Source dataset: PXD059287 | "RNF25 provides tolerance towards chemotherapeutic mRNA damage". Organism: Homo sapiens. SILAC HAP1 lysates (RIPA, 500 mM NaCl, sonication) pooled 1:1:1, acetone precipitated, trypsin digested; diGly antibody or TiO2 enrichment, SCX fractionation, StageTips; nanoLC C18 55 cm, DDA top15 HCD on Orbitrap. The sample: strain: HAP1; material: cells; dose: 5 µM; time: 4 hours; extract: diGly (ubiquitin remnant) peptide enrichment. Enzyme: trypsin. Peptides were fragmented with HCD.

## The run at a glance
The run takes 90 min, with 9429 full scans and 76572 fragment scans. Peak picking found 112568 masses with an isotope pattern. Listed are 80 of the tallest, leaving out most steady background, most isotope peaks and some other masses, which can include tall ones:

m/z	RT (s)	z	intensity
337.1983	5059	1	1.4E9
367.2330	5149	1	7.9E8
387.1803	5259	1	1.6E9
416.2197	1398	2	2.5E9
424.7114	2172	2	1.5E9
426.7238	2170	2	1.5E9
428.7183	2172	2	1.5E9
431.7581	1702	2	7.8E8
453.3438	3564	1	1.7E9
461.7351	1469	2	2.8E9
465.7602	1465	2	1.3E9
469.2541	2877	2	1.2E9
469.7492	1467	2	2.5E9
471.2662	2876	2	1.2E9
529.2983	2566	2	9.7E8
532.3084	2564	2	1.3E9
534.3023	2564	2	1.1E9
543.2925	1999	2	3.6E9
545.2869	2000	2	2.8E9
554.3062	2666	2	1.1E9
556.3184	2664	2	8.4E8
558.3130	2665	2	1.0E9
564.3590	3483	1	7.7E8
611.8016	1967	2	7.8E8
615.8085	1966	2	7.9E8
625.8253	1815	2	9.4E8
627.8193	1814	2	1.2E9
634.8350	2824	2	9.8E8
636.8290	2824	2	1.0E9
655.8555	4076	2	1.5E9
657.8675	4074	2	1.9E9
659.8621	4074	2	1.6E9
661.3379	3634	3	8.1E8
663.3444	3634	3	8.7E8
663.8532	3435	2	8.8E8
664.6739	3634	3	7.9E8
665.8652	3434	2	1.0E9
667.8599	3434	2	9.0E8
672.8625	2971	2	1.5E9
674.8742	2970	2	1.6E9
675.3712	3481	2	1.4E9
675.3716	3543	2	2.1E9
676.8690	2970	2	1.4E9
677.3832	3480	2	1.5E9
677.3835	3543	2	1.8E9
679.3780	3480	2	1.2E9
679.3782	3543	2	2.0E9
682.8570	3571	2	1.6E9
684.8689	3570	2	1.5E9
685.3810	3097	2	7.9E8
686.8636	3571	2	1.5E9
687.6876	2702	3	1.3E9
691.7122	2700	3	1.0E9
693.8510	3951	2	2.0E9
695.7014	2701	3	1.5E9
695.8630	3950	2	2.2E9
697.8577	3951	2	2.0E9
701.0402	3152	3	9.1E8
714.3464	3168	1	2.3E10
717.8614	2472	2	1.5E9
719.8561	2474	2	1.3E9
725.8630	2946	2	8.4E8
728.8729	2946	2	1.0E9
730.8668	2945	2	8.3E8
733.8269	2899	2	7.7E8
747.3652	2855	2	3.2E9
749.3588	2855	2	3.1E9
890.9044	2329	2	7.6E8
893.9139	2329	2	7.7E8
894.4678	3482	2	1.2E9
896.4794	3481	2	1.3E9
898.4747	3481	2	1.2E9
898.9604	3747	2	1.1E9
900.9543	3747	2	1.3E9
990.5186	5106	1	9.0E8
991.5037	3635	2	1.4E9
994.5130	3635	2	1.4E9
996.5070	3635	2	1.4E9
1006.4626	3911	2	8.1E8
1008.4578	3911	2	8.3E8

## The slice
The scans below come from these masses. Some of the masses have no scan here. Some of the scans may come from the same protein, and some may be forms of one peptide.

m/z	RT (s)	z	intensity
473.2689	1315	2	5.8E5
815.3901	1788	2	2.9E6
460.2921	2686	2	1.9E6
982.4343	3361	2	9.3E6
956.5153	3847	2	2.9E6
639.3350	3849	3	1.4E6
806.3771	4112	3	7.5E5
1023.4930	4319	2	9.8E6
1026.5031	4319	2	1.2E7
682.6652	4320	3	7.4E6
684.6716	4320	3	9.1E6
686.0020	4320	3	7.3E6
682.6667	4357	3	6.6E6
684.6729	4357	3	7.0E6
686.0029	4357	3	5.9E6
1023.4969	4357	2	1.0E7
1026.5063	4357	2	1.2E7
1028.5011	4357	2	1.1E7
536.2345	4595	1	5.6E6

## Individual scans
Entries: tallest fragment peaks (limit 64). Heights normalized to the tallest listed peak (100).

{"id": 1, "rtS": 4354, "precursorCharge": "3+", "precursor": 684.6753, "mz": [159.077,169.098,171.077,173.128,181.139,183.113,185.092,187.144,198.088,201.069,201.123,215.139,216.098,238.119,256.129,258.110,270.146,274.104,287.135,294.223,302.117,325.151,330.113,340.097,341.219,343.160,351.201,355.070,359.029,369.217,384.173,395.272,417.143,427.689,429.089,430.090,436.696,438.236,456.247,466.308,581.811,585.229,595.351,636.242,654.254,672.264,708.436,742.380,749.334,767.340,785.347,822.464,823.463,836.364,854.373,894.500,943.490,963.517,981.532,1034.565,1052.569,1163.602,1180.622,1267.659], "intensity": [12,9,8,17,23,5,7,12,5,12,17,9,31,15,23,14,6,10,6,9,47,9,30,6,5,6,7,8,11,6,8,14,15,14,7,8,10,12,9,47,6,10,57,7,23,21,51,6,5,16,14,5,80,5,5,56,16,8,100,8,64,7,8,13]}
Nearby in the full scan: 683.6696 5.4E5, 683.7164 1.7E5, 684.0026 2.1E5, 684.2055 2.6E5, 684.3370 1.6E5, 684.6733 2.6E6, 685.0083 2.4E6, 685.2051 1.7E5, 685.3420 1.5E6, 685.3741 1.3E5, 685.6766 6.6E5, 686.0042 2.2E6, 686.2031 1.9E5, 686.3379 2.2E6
Sequence: TC[+125.0477]SPASLSQASADLEATLR[+6.0201]
Reliability: 0.90
Next best: -
Protein: E3 ubiquitin/ISG15 ligase TRIM25 (TRIM25, Q14258)
Peak assignments: 159.077 -> int AS; 169.098 -> int PA; 173.128 -> int SL-CO; 181.139 -> y1; 183.113 -> int SL-H2O; 185.092 -> int SP; 187.144 -> int TL-CO; 198.088 -> int SQ-H2O; 201.123 -> int SL; 215.139 -> int TL; 216.098 -> int SQ; 238.119 -> int SPA-H2O; 256.129 -> int SPA; 274.104 -> int SAD; 287.135 -> int SQA; 294.223 -> y2; 302.117 -> a2; 330.113 -> b2; 343.160 -> int SPAS; 369.217 -> int PASL; 395.272 -> y3; 417.143 -> b3; 456.247 -> int PASLS; 466.308 -> y4; 581.811 -> y11-H2O(2+); 585.229 -> b5; 595.351 -> y5; 654.254 -> b6-H2O; 672.264 -> b6; 708.436 -> y6; 767.340 -> b7-H2O; 785.347 -> b7; 823.463 -> y7; 854.373 -> b8-H2O; 894.500 -> y8; 963.517 -> y9-H2O; 981.532 -> y9; 1034.565 -> y10-H2O; 1052.569 -> y10; 1163.602 -> y11-NH3; 1180.622 -> y11; 1267.659 -> y12

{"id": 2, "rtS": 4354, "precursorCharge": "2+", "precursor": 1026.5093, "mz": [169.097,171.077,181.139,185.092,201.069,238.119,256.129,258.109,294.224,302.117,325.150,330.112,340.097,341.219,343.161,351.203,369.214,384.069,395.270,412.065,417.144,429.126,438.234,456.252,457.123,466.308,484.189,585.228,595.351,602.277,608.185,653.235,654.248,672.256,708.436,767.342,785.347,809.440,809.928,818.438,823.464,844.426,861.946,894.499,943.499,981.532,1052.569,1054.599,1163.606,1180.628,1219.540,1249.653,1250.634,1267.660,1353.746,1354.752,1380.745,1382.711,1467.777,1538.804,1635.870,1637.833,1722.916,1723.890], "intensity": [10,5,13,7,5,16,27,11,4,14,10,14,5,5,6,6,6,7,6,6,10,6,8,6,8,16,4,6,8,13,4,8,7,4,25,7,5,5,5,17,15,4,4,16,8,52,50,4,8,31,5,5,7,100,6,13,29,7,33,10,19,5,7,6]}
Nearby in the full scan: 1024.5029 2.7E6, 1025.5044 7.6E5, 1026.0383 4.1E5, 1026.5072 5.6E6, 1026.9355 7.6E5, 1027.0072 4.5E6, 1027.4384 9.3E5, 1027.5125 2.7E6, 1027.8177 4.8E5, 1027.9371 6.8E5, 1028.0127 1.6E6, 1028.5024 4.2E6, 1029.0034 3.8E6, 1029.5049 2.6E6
Same neutral mass as scan 1, at another charge and at about the same time. Shared peaks include that scan's y5, y6, y7, y8, y9, y10, y11 and y12.
Sequence: TC[+125.0477]SPASLSQASADLEATLR[+6.0201]
Reliability: 0.90
Next best: -
Protein: E3 ubiquitin/ISG15 ligase TRIM25 (TRIM25, Q14258)
Peak assignments: 169.097 -> int PA; 181.139 -> y1; 185.092 -> int SP; 238.119 -> int SPA-H2O; 256.129 -> int SPA; 294.224 -> y2; 302.117 -> a2; 330.112 -> b2; 343.161 -> int SPAS; 369.214 -> int PASL; 395.270 -> y3; 417.144 -> b3; 466.308 -> y4; 484.189 -> int C[+125.0477]SPA; 595.351 -> y5; 708.436 -> y6; 767.342 -> b7-H2O; 785.347 -> b7; 809.928 -> y16-NH3(2+); 818.438 -> y16(2+); 823.464 -> y7; 861.946 -> y17(2+); 894.499 -> y8; 981.532 -> y9; 1052.569 -> y10; 1163.606 -> y11-NH3; 1180.628 -> y11; 1249.653 -> y12-H2O; 1250.634 -> y12-NH3; 1267.660 -> y12; 1380.745 -> y13; 1467.777 -> y14; 1538.804 -> y15; 1635.870 -> y16

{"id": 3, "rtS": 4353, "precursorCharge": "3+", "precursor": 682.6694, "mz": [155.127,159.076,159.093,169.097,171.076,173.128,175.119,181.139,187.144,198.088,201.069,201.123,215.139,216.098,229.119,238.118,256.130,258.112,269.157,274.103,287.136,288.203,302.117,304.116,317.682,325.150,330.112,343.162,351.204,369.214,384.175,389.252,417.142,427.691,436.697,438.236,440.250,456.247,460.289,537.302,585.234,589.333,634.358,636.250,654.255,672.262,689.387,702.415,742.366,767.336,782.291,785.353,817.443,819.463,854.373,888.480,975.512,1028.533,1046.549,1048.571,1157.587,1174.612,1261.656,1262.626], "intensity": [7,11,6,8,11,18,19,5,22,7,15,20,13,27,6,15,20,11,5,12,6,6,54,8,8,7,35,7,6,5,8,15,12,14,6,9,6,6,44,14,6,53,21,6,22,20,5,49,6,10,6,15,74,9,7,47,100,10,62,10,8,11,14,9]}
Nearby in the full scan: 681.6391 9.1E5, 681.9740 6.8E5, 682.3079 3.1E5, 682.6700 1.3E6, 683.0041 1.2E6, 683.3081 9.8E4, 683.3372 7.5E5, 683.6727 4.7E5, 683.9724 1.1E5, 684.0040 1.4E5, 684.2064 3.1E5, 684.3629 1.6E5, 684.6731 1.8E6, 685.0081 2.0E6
Against scan 2, the neutral mass is about 6.02 Da lighter. Shared peaks include scan 2's b2, b3 and b7. Moved by the same mass: that scan's y1 to 175.119, y2 to 288.203, y3 to 389.252, y4 to 460.289, y5 to 589.333.
Sequence: TC[+125.0477]SPASLSQASADLEATLR
Reliability: 0.90
Next best: -
Protein: E3 ubiquitin/ISG15 ligase TRIM25 (TRIM25, Q14258)
Peak assignments: 159.076 -> int AS; 169.097 -> int PA; 173.128 -> int SL-CO; 175.119 -> y1; 187.144 -> int TL-CO; 198.088 -> int SQ-H2O; 201.123 -> int SL; 215.139 -> int TL; 216.098 -> int SQ; 229.119 -> int DL; 238.118 -> int SPA-H2O; 256.130 -> int SPA; 274.103 -> int SAD; 287.136 -> int SQA; 288.203 -> y2; 302.117 -> a2; 330.112 -> b2; 343.162 -> int SPAS; 369.214 -> int PASL; 389.252 -> y3; 417.142 -> b3; 456.247 -> int PASLS; 460.289 -> y4; 585.234 -> b5; 589.333 -> y5; 654.255 -> b6-H2O; 672.262 -> b6; 702.415 -> y6; 767.336 -> b7-H2O; 785.353 -> b7; 817.443 -> y7; 854.373 -> b8-H2O; 888.480 -> y8; 975.512 -> y9; 1028.533 -> y10-H2O; 1046.549 -> y10; 1157.587 -> y11-NH3; 1174.612 -> y11

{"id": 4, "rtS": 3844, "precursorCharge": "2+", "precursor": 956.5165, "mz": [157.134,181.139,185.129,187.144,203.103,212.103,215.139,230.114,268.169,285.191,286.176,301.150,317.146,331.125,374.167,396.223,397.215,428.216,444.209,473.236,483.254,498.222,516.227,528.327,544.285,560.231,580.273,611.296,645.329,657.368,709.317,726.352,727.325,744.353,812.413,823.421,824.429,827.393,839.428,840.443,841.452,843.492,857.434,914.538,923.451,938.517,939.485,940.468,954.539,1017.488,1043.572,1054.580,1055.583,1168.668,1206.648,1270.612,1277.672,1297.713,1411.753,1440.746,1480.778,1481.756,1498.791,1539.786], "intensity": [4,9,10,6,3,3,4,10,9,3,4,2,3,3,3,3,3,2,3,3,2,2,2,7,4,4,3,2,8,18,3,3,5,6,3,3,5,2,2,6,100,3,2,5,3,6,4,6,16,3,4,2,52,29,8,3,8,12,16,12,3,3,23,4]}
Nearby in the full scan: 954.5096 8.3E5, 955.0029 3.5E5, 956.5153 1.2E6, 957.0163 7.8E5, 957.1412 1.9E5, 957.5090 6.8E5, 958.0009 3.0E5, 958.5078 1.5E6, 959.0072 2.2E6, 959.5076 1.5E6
Sequence: LATQSNEITIPVTFESR(+6)
Reliability: 0.99
Next best: -
Protein: Heat shock protein beta-1 (HSPB1, P04792)
Peak assignments: 157.134 -> a2; 181.139 -> y1; 185.129 -> b2; 187.144 -> int IT-CO; 212.103 -> int TQ-H2O; 215.139 -> int IT; 230.114 -> int TQ; 268.169 -> y2; 286.176 -> b3; 301.150 -> int ATQ; 317.146 -> int TQS; 331.125 -> int SNE; 396.223 -> b4-H2O; 397.215 -> y3; 444.209 -> int SNEI; 483.254 -> b5-H2O; 544.285 -> y4; 645.329 -> y5; 727.325 -> b7-NH3; 744.353 -> b7; 824.429 -> y7-NH3; 839.428 -> b8-H2O; 841.452 -> y7; 857.434 -> b8; 940.468 -> b9-H2O; 954.539 -> y8; 1055.583 -> y9; 1168.668 -> y10; 1297.713 -> y11; 1411.753 -> y12; 1480.778 -> y13-H2O; 1481.756 -> y13-NH3; 1498.791 -> y13

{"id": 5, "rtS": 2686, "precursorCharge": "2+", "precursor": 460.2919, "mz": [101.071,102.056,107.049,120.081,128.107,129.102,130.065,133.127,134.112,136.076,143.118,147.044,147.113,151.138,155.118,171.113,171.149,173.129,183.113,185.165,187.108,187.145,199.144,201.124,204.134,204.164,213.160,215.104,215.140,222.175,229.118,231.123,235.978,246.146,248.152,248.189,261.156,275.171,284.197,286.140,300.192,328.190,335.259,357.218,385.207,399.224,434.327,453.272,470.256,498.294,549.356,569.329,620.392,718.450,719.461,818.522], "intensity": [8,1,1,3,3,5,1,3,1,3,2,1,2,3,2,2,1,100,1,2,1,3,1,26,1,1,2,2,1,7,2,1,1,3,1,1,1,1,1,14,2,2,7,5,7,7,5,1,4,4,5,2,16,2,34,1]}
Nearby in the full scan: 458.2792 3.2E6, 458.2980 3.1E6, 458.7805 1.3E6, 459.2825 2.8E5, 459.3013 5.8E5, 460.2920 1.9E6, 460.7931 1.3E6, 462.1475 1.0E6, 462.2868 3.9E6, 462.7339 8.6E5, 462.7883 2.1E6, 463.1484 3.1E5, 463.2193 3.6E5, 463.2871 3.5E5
Sequence: TVVADVLAK(+4)
Reliability: 0.99
Next best: -
Protein: Unconventional myosin-X (MYO10, Q9HD67)
Peak assignments: 133.127 -> y1-H2O; 134.112 -> y1-NH3; 143.118 -> int VA-CO; 151.138 -> y1; 171.113 -> int VA; 171.149 -> int VV-CO; 173.129 -> a2; 183.113 -> b2-H2O; 185.165 -> int VL-CO; 187.108 -> int DV-CO; 199.144 -> int VV; 201.124 -> b2; 204.164 -> y2-H2O; 213.160 -> int VL; 215.104 -> int DV; 222.175 -> y2; 284.197 -> int VLA; 286.140 -> int VAD; 300.192 -> b3; 335.259 -> y3; 385.207 -> int VVAD; 399.224 -> int ADVL; 434.327 -> y4; 549.356 -> y5; 620.392 -> y6; 719.461 -> y7; 818.522 -> y8

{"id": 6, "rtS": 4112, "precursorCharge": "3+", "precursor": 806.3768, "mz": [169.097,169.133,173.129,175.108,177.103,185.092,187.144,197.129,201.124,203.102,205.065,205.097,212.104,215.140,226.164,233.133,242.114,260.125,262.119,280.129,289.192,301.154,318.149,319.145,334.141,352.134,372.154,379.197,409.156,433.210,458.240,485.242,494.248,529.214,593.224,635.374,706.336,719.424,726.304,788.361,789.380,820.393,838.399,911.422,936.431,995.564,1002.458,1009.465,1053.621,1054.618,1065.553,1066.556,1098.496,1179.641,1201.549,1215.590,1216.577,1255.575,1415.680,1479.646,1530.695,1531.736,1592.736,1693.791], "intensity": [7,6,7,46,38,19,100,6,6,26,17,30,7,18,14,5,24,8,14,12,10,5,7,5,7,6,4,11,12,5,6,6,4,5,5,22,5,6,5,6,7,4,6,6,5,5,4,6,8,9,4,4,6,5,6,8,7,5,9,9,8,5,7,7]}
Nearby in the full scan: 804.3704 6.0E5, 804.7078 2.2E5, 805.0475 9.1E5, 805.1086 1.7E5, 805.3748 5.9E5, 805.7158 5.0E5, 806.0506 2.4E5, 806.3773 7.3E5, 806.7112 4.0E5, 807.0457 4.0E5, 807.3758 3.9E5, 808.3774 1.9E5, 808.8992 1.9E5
Sequence: unassigned

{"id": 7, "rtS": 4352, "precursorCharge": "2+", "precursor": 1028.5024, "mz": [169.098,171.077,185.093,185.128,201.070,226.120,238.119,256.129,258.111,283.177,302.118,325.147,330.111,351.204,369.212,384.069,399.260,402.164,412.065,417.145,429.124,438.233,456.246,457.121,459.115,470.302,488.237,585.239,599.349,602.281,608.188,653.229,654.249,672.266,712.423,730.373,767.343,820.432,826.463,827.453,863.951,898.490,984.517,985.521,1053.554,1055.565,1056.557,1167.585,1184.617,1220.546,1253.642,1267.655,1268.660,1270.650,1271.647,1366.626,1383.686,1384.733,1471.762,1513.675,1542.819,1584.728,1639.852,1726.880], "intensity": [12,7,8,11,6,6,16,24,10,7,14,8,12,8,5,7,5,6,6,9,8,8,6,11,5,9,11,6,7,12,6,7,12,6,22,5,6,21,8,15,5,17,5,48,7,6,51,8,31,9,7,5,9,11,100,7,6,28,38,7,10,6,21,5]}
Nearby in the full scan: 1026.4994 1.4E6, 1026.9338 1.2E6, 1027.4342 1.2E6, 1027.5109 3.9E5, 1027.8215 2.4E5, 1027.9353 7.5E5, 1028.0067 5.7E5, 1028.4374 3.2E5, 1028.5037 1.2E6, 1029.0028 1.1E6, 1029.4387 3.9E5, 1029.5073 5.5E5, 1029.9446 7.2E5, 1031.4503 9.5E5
Compared with scan 3, the neutral mass is about 10.00 Da heavier. Shared peaks include scan 3's b2, b3, b5 and b6. Shifted by that mass: that scan's y1 to 185.128, y3 to 399.260, y4 to 470.302, y6 to 712.423, y7 to 827.453.
Sequence: TC[+125.0477]SPASLSQASADLEATLR[+10.0083]
Reliability: 0.90
Next best: -
Protein: E3 ubiquitin/ISG15 ligase TRIM25 (TRIM25, Q14258)
Peak assignments: 169.098 -> int PA; 185.093 -> int SP; 185.128 -> y1; 238.119 -> int SPA-H2O; 256.129 -> int SPA; 302.118 -> a2; 330.111 -> b2; 369.212 -> int PASL; 399.260 -> y3; 417.145 -> b3; 456.246 -> int PASLS; 470.302 -> y4; 585.239 -> b5; 654.249 -> b6-H2O; 672.266 -> b6; 712.423 -> y6; 767.343 -> b7-H2O; 820.432 -> y16(2+); 827.453 -> y7; 863.951 -> y17(2+); 898.490 -> y8; 985.521 -> y9; 1056.557 -> y10; 1167.585 -> y11-NH3; 1184.617 -> y11; 1253.642 -> y12-H2O; 1271.647 -> y12; 1384.733 -> y13; 1471.762 -> y14; 1542.819 -> y15; 1639.852 -> y16; 1726.880 -> y17

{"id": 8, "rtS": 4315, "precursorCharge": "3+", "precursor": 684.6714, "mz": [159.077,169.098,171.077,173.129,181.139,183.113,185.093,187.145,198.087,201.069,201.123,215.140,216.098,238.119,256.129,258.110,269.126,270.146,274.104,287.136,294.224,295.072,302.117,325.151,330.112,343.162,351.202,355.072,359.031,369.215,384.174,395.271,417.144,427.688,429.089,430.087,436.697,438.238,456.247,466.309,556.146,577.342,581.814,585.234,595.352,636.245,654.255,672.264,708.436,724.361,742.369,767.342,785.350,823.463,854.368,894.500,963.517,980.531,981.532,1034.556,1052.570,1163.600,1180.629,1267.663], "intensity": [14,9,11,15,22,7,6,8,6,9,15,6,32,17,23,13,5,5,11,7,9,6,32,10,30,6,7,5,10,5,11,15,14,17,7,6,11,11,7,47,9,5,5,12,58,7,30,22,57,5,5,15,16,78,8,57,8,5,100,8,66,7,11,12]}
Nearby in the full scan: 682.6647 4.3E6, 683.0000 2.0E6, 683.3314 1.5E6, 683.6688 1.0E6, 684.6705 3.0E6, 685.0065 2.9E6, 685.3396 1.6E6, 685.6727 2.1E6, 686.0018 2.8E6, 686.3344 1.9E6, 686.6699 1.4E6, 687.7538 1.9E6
The same neutral mass as scan 2, in a different charge state. The peaks in common include that scan's y5, y6, y7, y8, y9, y10, y11 and y12.
Sequence: TC[+125.0477]SPASLSQASADLEATLR[+6.0201]
Reliability: 0.90
Next best: -
Protein: E3 ubiquitin/ISG15 ligase TRIM25 (TRIM25, Q14258)
Peak assignments: 159.077 -> int AS; 169.098 -> int PA; 173.129 -> int SL-CO; 181.139 -> y1; 183.113 -> int SL-H2O; 185.093 -> int SP; 187.145 -> int TL-CO; 198.087 -> int SQ-H2O; 201.123 -> int SL; 215.140 -> int TL; 216.098 -> int SQ; 238.119 -> int SPA-H2O; 256.129 -> int SPA; 269.126 -> int SQA-H2O; 274.104 -> int SAD; 287.136 -> int SQA; 294.224 -> y2; 302.117 -> a2; 330.112 -> b2; 343.162 -> int SPAS; 369.215 -> int PASL; 395.271 -> y3; 417.144 -> b3; 456.247 -> int PASLS; 466.309 -> y4; 577.342 -> y5-H2O; 581.814 -> y11-H2O(2+); 585.234 -> b5; 595.352 -> y5; 654.255 -> b6-H2O; 672.264 -> b6; 708.436 -> y6; 767.342 -> b7-H2O; 785.350 -> b7; 823.463 -> y7; 854.368 -> b8-H2O; 894.500 -> y8; 963.517 -> y9-H2O; 981.532 -> y9; 1034.556 -> y10-H2O; 1052.570 -> y10; 1163.600 -> y11-NH3; 1180.629 -> y11; 1267.663 -> y12

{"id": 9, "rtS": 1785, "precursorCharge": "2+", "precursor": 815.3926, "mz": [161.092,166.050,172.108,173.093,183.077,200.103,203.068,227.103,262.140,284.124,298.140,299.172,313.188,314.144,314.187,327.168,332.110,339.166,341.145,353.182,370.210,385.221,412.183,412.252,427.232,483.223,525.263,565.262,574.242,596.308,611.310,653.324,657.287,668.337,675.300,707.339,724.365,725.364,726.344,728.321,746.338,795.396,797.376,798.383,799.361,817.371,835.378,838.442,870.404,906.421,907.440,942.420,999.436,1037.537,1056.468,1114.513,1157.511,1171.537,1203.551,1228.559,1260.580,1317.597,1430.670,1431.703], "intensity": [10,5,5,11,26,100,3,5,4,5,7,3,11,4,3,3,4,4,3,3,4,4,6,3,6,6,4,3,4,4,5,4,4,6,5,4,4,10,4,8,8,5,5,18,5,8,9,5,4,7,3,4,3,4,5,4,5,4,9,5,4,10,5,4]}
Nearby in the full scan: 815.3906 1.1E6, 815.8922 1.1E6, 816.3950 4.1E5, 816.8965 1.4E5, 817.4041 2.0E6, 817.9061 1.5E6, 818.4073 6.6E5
Sequence: AQLGGPEAAK(gg)SDETAA
Reliability: 0.99
Next best: -
Protein: Heat shock protein beta-1 (HSPB1, P04792)
Peak assignments: 161.092 -> y2; 172.108 -> a2; 173.093 -> int TA; 183.077 -> b2-NH3; 200.103 -> b2; 203.068 -> int SD; 227.103 -> int PE; 262.140 -> y3; 284.124 -> int GPE; 298.140 -> int PEA; 299.172 -> int QLG; 313.188 -> b3; 332.110 -> int SDE; 341.145 -> int GGPE; 353.182 -> b4-NH3; 370.210 -> b4; 385.221 -> int AAK(gg); 427.232 -> b5; 653.324 -> b7; 707.339 -> b8-NH3; 724.365 -> b8; 726.344 -> b14-H2O(2+); 795.396 -> b9; 817.371 -> y7-H2O; 835.378 -> y7; 906.421 -> y8; 1037.537 -> b10; 1203.551 -> y11; 1260.580 -> y12; 1317.597 -> y13; 1430.670 -> y14

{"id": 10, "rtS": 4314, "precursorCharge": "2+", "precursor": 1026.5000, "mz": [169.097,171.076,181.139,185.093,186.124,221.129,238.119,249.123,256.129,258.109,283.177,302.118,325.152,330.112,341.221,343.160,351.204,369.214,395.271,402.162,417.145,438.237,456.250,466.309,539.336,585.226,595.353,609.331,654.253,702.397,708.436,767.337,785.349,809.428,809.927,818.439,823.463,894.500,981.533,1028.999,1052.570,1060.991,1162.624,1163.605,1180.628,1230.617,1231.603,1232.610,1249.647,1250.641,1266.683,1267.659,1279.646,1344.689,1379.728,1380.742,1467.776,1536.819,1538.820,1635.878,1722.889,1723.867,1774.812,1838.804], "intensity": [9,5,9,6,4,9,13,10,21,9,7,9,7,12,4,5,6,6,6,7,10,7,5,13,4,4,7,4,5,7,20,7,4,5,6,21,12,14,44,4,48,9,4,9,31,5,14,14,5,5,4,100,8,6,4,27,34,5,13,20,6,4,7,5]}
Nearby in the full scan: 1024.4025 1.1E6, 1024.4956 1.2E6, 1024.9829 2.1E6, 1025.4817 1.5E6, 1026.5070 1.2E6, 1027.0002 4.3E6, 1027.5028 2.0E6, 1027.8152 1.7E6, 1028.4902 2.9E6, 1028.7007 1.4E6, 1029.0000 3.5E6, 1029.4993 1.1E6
Same neutral mass as scan 8, at another charge and at about the same time. Recurring here: scan 8's y5, y6, y7, y8, y9, y10, y11 and y12.
Sequence: TC[+125.0477]SPASLSQASADLEATLR[+6.0201]
Reliability: 0.90
Next best: -
Protein: E3 ubiquitin/ISG15 ligase TRIM25 (TRIM25, Q14258)
Peak assignments: 169.097 -> int PA; 181.139 -> y1; 185.093 -> int SP; 238.119 -> int SPA-H2O; 256.129 -> int SPA; 302.118 -> a2; 330.112 -> b2; 343.160 -> int SPAS; 369.214 -> int PASL; 395.271 -> y3; 417.145 -> b3; 466.309 -> y4; 595.353 -> y5; 654.253 -> b6-H2O; 708.436 -> y6; 767.337 -> b7-H2O; 785.349 -> b7; 809.428 -> y16-H2O(2+); 809.927 -> y16-NH3(2+); 818.439 -> y16(2+); 823.463 -> y7; 894.500 -> y8; 981.533 -> y9; 1052.570 -> y10; 1162.624 -> y11-H2O; 1163.605 -> y11-NH3; 1180.628 -> y11; 1249.647 -> y12-H2O; 1250.641 -> y12-NH3; 1267.659 -> y12; 1380.742 -> y13; 1467.776 -> y14; 1538.820 -> y15; 1635.878 -> y16; 1722.889 -> y17

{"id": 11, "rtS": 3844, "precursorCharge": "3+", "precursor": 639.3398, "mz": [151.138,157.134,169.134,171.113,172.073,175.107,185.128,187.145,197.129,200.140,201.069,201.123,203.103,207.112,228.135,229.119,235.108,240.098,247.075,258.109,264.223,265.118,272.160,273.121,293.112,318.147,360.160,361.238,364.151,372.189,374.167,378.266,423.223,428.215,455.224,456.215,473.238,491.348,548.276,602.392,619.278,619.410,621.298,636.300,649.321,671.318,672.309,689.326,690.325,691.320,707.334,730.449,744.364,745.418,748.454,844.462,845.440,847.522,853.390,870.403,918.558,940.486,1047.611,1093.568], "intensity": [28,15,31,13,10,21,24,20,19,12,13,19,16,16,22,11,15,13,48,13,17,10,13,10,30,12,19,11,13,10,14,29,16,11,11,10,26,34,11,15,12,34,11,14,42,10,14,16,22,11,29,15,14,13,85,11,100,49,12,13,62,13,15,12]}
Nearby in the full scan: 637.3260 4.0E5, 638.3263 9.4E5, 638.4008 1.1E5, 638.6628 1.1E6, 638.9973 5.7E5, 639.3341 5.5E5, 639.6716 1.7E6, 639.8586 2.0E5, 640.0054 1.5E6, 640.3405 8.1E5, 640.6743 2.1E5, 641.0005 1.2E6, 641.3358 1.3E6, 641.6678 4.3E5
Compared with scan 4, this peptide measures about 3.98 Da heavier. Shared peaks include scan 4's b2 and b7. Moved by the same mass: scan 4's y4 to 548.276, y5 to 649.321, y7 to 845.440.
Sequence: LATQSNEITIPVTFESR(+10)
Reliability: 0.85
Next best: something else 0.15
Protein: Heat shock protein beta-1 (HSPB1, P04792)
Peak assignments: 157.134 -> a2; 185.128 -> b2; 272.160 -> y2; 423.223 -> y7(2+); 548.276 -> y4; 649.321 -> y5; 744.364 -> b7; 845.440 -> y7; 940.486 -> b9-H2O

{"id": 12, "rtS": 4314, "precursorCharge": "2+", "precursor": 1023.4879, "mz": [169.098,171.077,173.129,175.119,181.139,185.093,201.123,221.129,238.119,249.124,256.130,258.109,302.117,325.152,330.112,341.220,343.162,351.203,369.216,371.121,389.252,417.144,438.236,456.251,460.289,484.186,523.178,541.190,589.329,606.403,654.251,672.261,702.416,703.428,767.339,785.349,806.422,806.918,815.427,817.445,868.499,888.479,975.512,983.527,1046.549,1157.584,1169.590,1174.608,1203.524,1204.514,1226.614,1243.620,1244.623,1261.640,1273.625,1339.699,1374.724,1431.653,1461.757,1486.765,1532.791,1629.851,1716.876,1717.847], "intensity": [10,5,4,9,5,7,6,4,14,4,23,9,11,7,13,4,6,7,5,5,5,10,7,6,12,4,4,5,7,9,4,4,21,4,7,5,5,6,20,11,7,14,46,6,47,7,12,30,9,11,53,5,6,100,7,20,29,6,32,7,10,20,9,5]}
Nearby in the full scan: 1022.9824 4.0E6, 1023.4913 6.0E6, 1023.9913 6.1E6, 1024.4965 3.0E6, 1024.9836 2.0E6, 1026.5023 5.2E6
Same neutral mass as scan 3, at another charge. Recurring here: that scan's y4, y5, y6, y7, y8, y9, y10 and y11.
Sequence: TC[+125.0477]SPASLSQASADLEATLR
Reliability: 0.90
Next best: -
Protein: E3 ubiquitin/ISG15 ligase TRIM25 (TRIM25, Q14258)
Peak assignments: 169.098 -> int PA; 173.129 -> int SL-CO; 175.119 -> y1; 185.093 -> int SP; 201.123 -> int SL; 238.119 -> int SPA-H2O; 256.130 -> int SPA; 302.117 -> a2; 330.112 -> b2; 343.162 -> int SPAS; 369.216 -> int PASL; 389.252 -> y3; 417.144 -> b3; 460.289 -> y4; 484.186 -> int C[+125.0477]SPA; 589.329 -> y5; 654.251 -> b6-H2O; 672.261 -> b6; 702.416 -> y6; 767.339 -> b7-H2O; 785.349 -> b7; 806.422 -> y16-H2O(2+); 806.918 -> y16-NH3(2+); 815.427 -> y16(2+); 817.445 -> y7; 888.479 -> y8; 975.512 -> y9; 1046.549 -> y10; 1157.584 -> y11-NH3; 1174.608 -> y11; 1243.620 -> y12-H2O; 1244.623 -> y12-NH3; 1261.640 -> y12; 1374.724 -> y13; 1461.757 -> y14; 1532.791 -> y15; 1629.851 -> y16; 1716.876 -> y17

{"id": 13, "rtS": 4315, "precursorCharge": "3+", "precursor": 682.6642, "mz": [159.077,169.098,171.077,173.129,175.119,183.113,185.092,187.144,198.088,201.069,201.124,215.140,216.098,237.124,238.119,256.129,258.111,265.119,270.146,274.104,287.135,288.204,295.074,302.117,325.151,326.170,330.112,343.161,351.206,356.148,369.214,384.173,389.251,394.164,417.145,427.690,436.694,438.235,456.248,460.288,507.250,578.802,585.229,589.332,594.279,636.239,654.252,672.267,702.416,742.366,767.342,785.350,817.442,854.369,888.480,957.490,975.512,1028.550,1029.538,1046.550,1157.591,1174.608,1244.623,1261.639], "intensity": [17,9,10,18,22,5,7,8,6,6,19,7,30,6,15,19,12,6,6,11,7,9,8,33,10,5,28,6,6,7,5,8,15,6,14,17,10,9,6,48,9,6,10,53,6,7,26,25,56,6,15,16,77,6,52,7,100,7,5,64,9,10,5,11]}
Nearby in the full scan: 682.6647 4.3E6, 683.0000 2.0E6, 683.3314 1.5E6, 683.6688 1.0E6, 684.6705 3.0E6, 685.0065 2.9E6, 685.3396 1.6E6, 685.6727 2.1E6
Same neutral mass as scan 12, at another charge and at about the same time. Shared peaks include that scan's y5, y6, y7, y8, y9, y10, y11 and y12.
Sequence: TC[+125.0477]SPASLSQASADLEATLR
Reliability: 0.90
Next best: -
Protein: E3 ubiquitin/ISG15 ligase TRIM25 (TRIM25, Q14258)
Peak assignments: 159.077 -> int AS; 169.098 -> int PA; 173.129 -> int SL-CO; 175.119 -> y1; 183.113 -> int SL-H2O; 185.092 -> int SP; 187.144 -> int TL-CO; 198.088 -> int SQ-H2O; 201.124 -> int SL; 215.140 -> int TL; 216.098 -> int SQ; 238.119 -> int SPA-H2O; 256.129 -> int SPA; 274.104 -> int SAD; 287.135 -> int SQA; 288.204 -> y2; 302.117 -> a2; 330.112 -> b2; 343.161 -> int SPAS; 369.214 -> int PASL; 389.251 -> y3; 417.145 -> b3; 456.248 -> int PASLS; 460.288 -> y4; 578.802 -> y11-H2O(2+); 585.229 -> b5; 589.332 -> y5; 654.252 -> b6-H2O; 672.267 -> b6; 702.416 -> y6; 767.342 -> b7-H2O; 785.350 -> b7; 817.442 -> y7; 854.369 -> b8-H2O; 888.480 -> y8; 975.512 -> y9; 1046.550 -> y10; 1157.591 -> y11-NH3; 1174.608 -> y11; 1244.623 -> y12-NH3; 1261.639 -> y12

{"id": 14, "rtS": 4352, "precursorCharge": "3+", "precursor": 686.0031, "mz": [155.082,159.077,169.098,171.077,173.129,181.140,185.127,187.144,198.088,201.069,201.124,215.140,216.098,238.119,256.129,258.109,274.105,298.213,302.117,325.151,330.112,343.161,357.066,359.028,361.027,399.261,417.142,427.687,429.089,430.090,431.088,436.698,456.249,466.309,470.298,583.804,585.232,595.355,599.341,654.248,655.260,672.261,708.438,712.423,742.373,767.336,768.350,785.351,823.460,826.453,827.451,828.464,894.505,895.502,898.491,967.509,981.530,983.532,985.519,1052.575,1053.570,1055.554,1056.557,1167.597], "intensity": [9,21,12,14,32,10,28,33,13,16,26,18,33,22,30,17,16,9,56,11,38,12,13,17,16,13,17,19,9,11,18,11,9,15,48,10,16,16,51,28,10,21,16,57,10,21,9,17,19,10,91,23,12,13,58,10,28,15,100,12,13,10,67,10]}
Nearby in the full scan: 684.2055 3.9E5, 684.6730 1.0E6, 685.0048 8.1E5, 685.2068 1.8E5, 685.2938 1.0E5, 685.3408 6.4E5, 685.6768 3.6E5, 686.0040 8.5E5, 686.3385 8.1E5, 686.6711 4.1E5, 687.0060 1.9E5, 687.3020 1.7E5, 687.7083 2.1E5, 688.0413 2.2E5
The same neutral mass as scan 7, at another charge and at about the same time. Shared peaks include that scan's y1, y3, y4, y6, y7, y8, y9 and y10.
Sequence: TC[+125.0477]SPASLSQASADLEATLR[+10.0083]
Reliability: 0.90
Next best: -
Protein: E3 ubiquitin/ISG15 ligase TRIM25 (TRIM25, Q14258)
Peak assignments: 159.077 -> int AS; 169.098 -> int PA; 173.129 -> int SL-CO; 185.127 -> y1; 187.144 -> int TL-CO; 198.088 -> int SQ-H2O; 201.124 -> int SL; 215.140 -> int TL; 216.098 -> int SQ; 238.119 -> int SPA-H2O; 256.129 -> int SPA; 274.105 -> int SAD; 298.213 -> y2; 302.117 -> a2; 330.112 -> b2; 343.161 -> int SPAS; 399.261 -> y3; 417.142 -> b3; 456.249 -> int PASLS; 470.298 -> y4; 583.804 -> y11-H2O(2+); 585.232 -> b5; 599.341 -> y5; 654.248 -> b6-H2O; 672.261 -> b6; 712.423 -> y6; 767.336 -> b7-H2O; 785.351 -> b7; 827.451 -> y7; 898.491 -> y8; 967.509 -> y9-H2O; 985.519 -> y9; 1056.557 -> y10; 1167.597 -> y11-NH3

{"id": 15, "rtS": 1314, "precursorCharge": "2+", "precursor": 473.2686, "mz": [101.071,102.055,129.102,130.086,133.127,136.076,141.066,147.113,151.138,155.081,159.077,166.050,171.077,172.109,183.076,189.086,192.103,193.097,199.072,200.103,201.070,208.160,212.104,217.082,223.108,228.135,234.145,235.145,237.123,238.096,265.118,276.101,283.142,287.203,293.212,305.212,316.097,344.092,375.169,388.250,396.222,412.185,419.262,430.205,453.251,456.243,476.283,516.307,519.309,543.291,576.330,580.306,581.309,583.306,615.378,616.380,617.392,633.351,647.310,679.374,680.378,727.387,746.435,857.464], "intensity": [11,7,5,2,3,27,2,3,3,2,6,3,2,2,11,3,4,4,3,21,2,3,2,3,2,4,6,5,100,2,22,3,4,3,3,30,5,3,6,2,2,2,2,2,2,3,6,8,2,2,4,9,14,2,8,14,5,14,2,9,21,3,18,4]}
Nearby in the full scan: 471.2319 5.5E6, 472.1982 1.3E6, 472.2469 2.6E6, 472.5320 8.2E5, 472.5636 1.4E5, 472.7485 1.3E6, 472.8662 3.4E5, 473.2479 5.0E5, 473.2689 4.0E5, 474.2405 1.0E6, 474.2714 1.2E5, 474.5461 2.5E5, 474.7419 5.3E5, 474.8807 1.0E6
Relative to scan 9, this peptide measures about 684.25 Da lighter. Recurring here: scan 9's b2. Shifted by that mass: that scan's y11 to 519.309 (y5 here), y12 to 576.330 (y6 here), y13 to 633.351 (y7 here), y14 to 746.435 (y8 here).
Sequence: AQLGGPEAAK(+4)
Reliability: 0.99
Next best: -
Protein: Heat shock protein beta-1 (HSPB1, P04792)
Peak assignments: 101.071 -> imm Q; 102.055 -> imm E; 133.127 -> y1-H2O; 151.138 -> y1; 172.109 -> a2; 183.076 -> b2-NH3; 200.103 -> b2; 293.212 -> y3; 519.309 -> y5; 576.330 -> y6; 633.351 -> y7; 746.435 -> y8; 857.464 -> y9-NH3

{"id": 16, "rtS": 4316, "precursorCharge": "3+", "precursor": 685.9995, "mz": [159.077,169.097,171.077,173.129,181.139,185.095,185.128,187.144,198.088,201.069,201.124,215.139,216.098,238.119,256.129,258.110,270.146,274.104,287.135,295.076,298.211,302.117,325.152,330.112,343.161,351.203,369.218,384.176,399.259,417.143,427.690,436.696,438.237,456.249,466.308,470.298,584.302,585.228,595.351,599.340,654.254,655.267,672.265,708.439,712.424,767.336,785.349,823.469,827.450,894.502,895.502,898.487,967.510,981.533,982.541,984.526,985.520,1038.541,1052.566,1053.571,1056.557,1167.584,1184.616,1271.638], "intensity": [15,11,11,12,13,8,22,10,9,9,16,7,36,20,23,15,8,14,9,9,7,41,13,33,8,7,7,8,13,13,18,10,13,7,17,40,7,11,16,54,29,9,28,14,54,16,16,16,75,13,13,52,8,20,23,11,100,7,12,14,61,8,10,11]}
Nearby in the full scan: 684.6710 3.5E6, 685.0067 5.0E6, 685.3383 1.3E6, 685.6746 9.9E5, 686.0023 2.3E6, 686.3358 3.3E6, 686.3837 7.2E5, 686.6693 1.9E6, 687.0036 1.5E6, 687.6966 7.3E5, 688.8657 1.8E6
The same precursor as scan 14. The peaks in common include scan 14's y3, y4, y5, y6, y7, y8, y9 and y10.
Sequence: TC[+125.0477]SPASLSQASADLEATLR[+10.0083]
Reliability: 0.90
Next best: -
Protein: E3 ubiquitin/ISG15 ligase TRIM25 (TRIM25, Q14258)
Peak assignments: 159.077 -> int AS; 169.097 -> int PA; 173.129 -> int SL-CO; 185.128 -> y1; 187.144 -> int TL-CO; 198.088 -> int SQ-H2O; 201.124 -> int SL; 215.139 -> int TL; 216.098 -> int SQ; 238.119 -> int SPA-H2O; 256.129 -> int SPA; 274.104 -> int SAD; 287.135 -> int SQA; 298.211 -> y2; 302.117 -> a2; 330.112 -> b2; 343.161 -> int SPAS; 399.259 -> y3; 417.143 -> b3; 456.249 -> int PASLS; 470.298 -> y4; 584.302 -> y11-NH3(2+); 599.340 -> y5; 654.254 -> b6-H2O; 672.265 -> b6; 712.424 -> y6; 767.336 -> b7-H2O; 785.349 -> b7; 827.450 -> y7; 898.487 -> y8; 967.510 -> y9-H2O; 985.520 -> y9; 1038.541 -> y10-H2O; 1056.557 -> y10; 1167.584 -> y11-NH3; 1184.616 -> y11; 1271.638 -> y12

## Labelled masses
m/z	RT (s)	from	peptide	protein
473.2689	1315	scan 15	AQLGGPEAAK(+4)	HSPB1
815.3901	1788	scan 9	AQLGGPEAAK(gg)SDETAA	HSPB1
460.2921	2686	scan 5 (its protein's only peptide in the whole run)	TVVADVLAK(+4)	MYO10 (rests on one peptide)
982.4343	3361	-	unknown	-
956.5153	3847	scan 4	LATQSNEITIPVTFESR(+6)	HSPB1
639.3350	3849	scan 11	LATQSNEITIPVTFESR(+10)	HSPB1
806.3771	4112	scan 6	unknown	-
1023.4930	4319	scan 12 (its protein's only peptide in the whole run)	TC[+125.0477]SPASLSQASADLEATLR	TRIM25 (rests on one peptide)
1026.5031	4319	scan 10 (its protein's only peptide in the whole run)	TC[+125.0477]SPASLSQASADLEATLR[+6.0201]	TRIM25 (rests on one peptide)
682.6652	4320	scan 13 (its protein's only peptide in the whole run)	TC[+125.0477]SPASLSQASADLEATLR	TRIM25 (rests on one peptide)
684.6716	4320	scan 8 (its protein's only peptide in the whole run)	TC[+125.0477]SPASLSQASADLEATLR[+6.0201]	TRIM25 (rests on one peptide)
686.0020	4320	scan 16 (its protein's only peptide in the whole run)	TC[+125.0477]SPASLSQASADLEATLR[+10.0083]	TRIM25 (rests on one peptide)
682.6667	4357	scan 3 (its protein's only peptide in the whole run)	TC[+125.0477]SPASLSQASADLEATLR	TRIM25 (rests on one peptide)
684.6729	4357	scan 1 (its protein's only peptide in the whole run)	TC[+125.0477]SPASLSQASADLEATLR[+6.0201]	TRIM25 (rests on one peptide)
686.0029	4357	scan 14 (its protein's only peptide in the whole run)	TC[+125.0477]SPASLSQASADLEATLR[+10.0083]	TRIM25 (rests on one peptide)
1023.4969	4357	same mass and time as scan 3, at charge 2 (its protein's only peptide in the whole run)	TC[+125.0477]SPASLSQASADLEATLR	TRIM25 (rests on one peptide)
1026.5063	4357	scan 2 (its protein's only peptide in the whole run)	TC[+125.0477]SPASLSQASADLEATLR[+6.0201]	TRIM25 (rests on one peptide)
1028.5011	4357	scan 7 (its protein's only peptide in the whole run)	TC[+125.0477]SPASLSQASADLEATLR[+10.0083]	TRIM25 (rests on one peptide)
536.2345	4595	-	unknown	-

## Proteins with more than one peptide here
- Scans 4, 9, 11 and 15: 3 peptides of Heat shock protein beta-1 (HSPB1, P04792). These scans cover residues 172-204 of its 205 residues.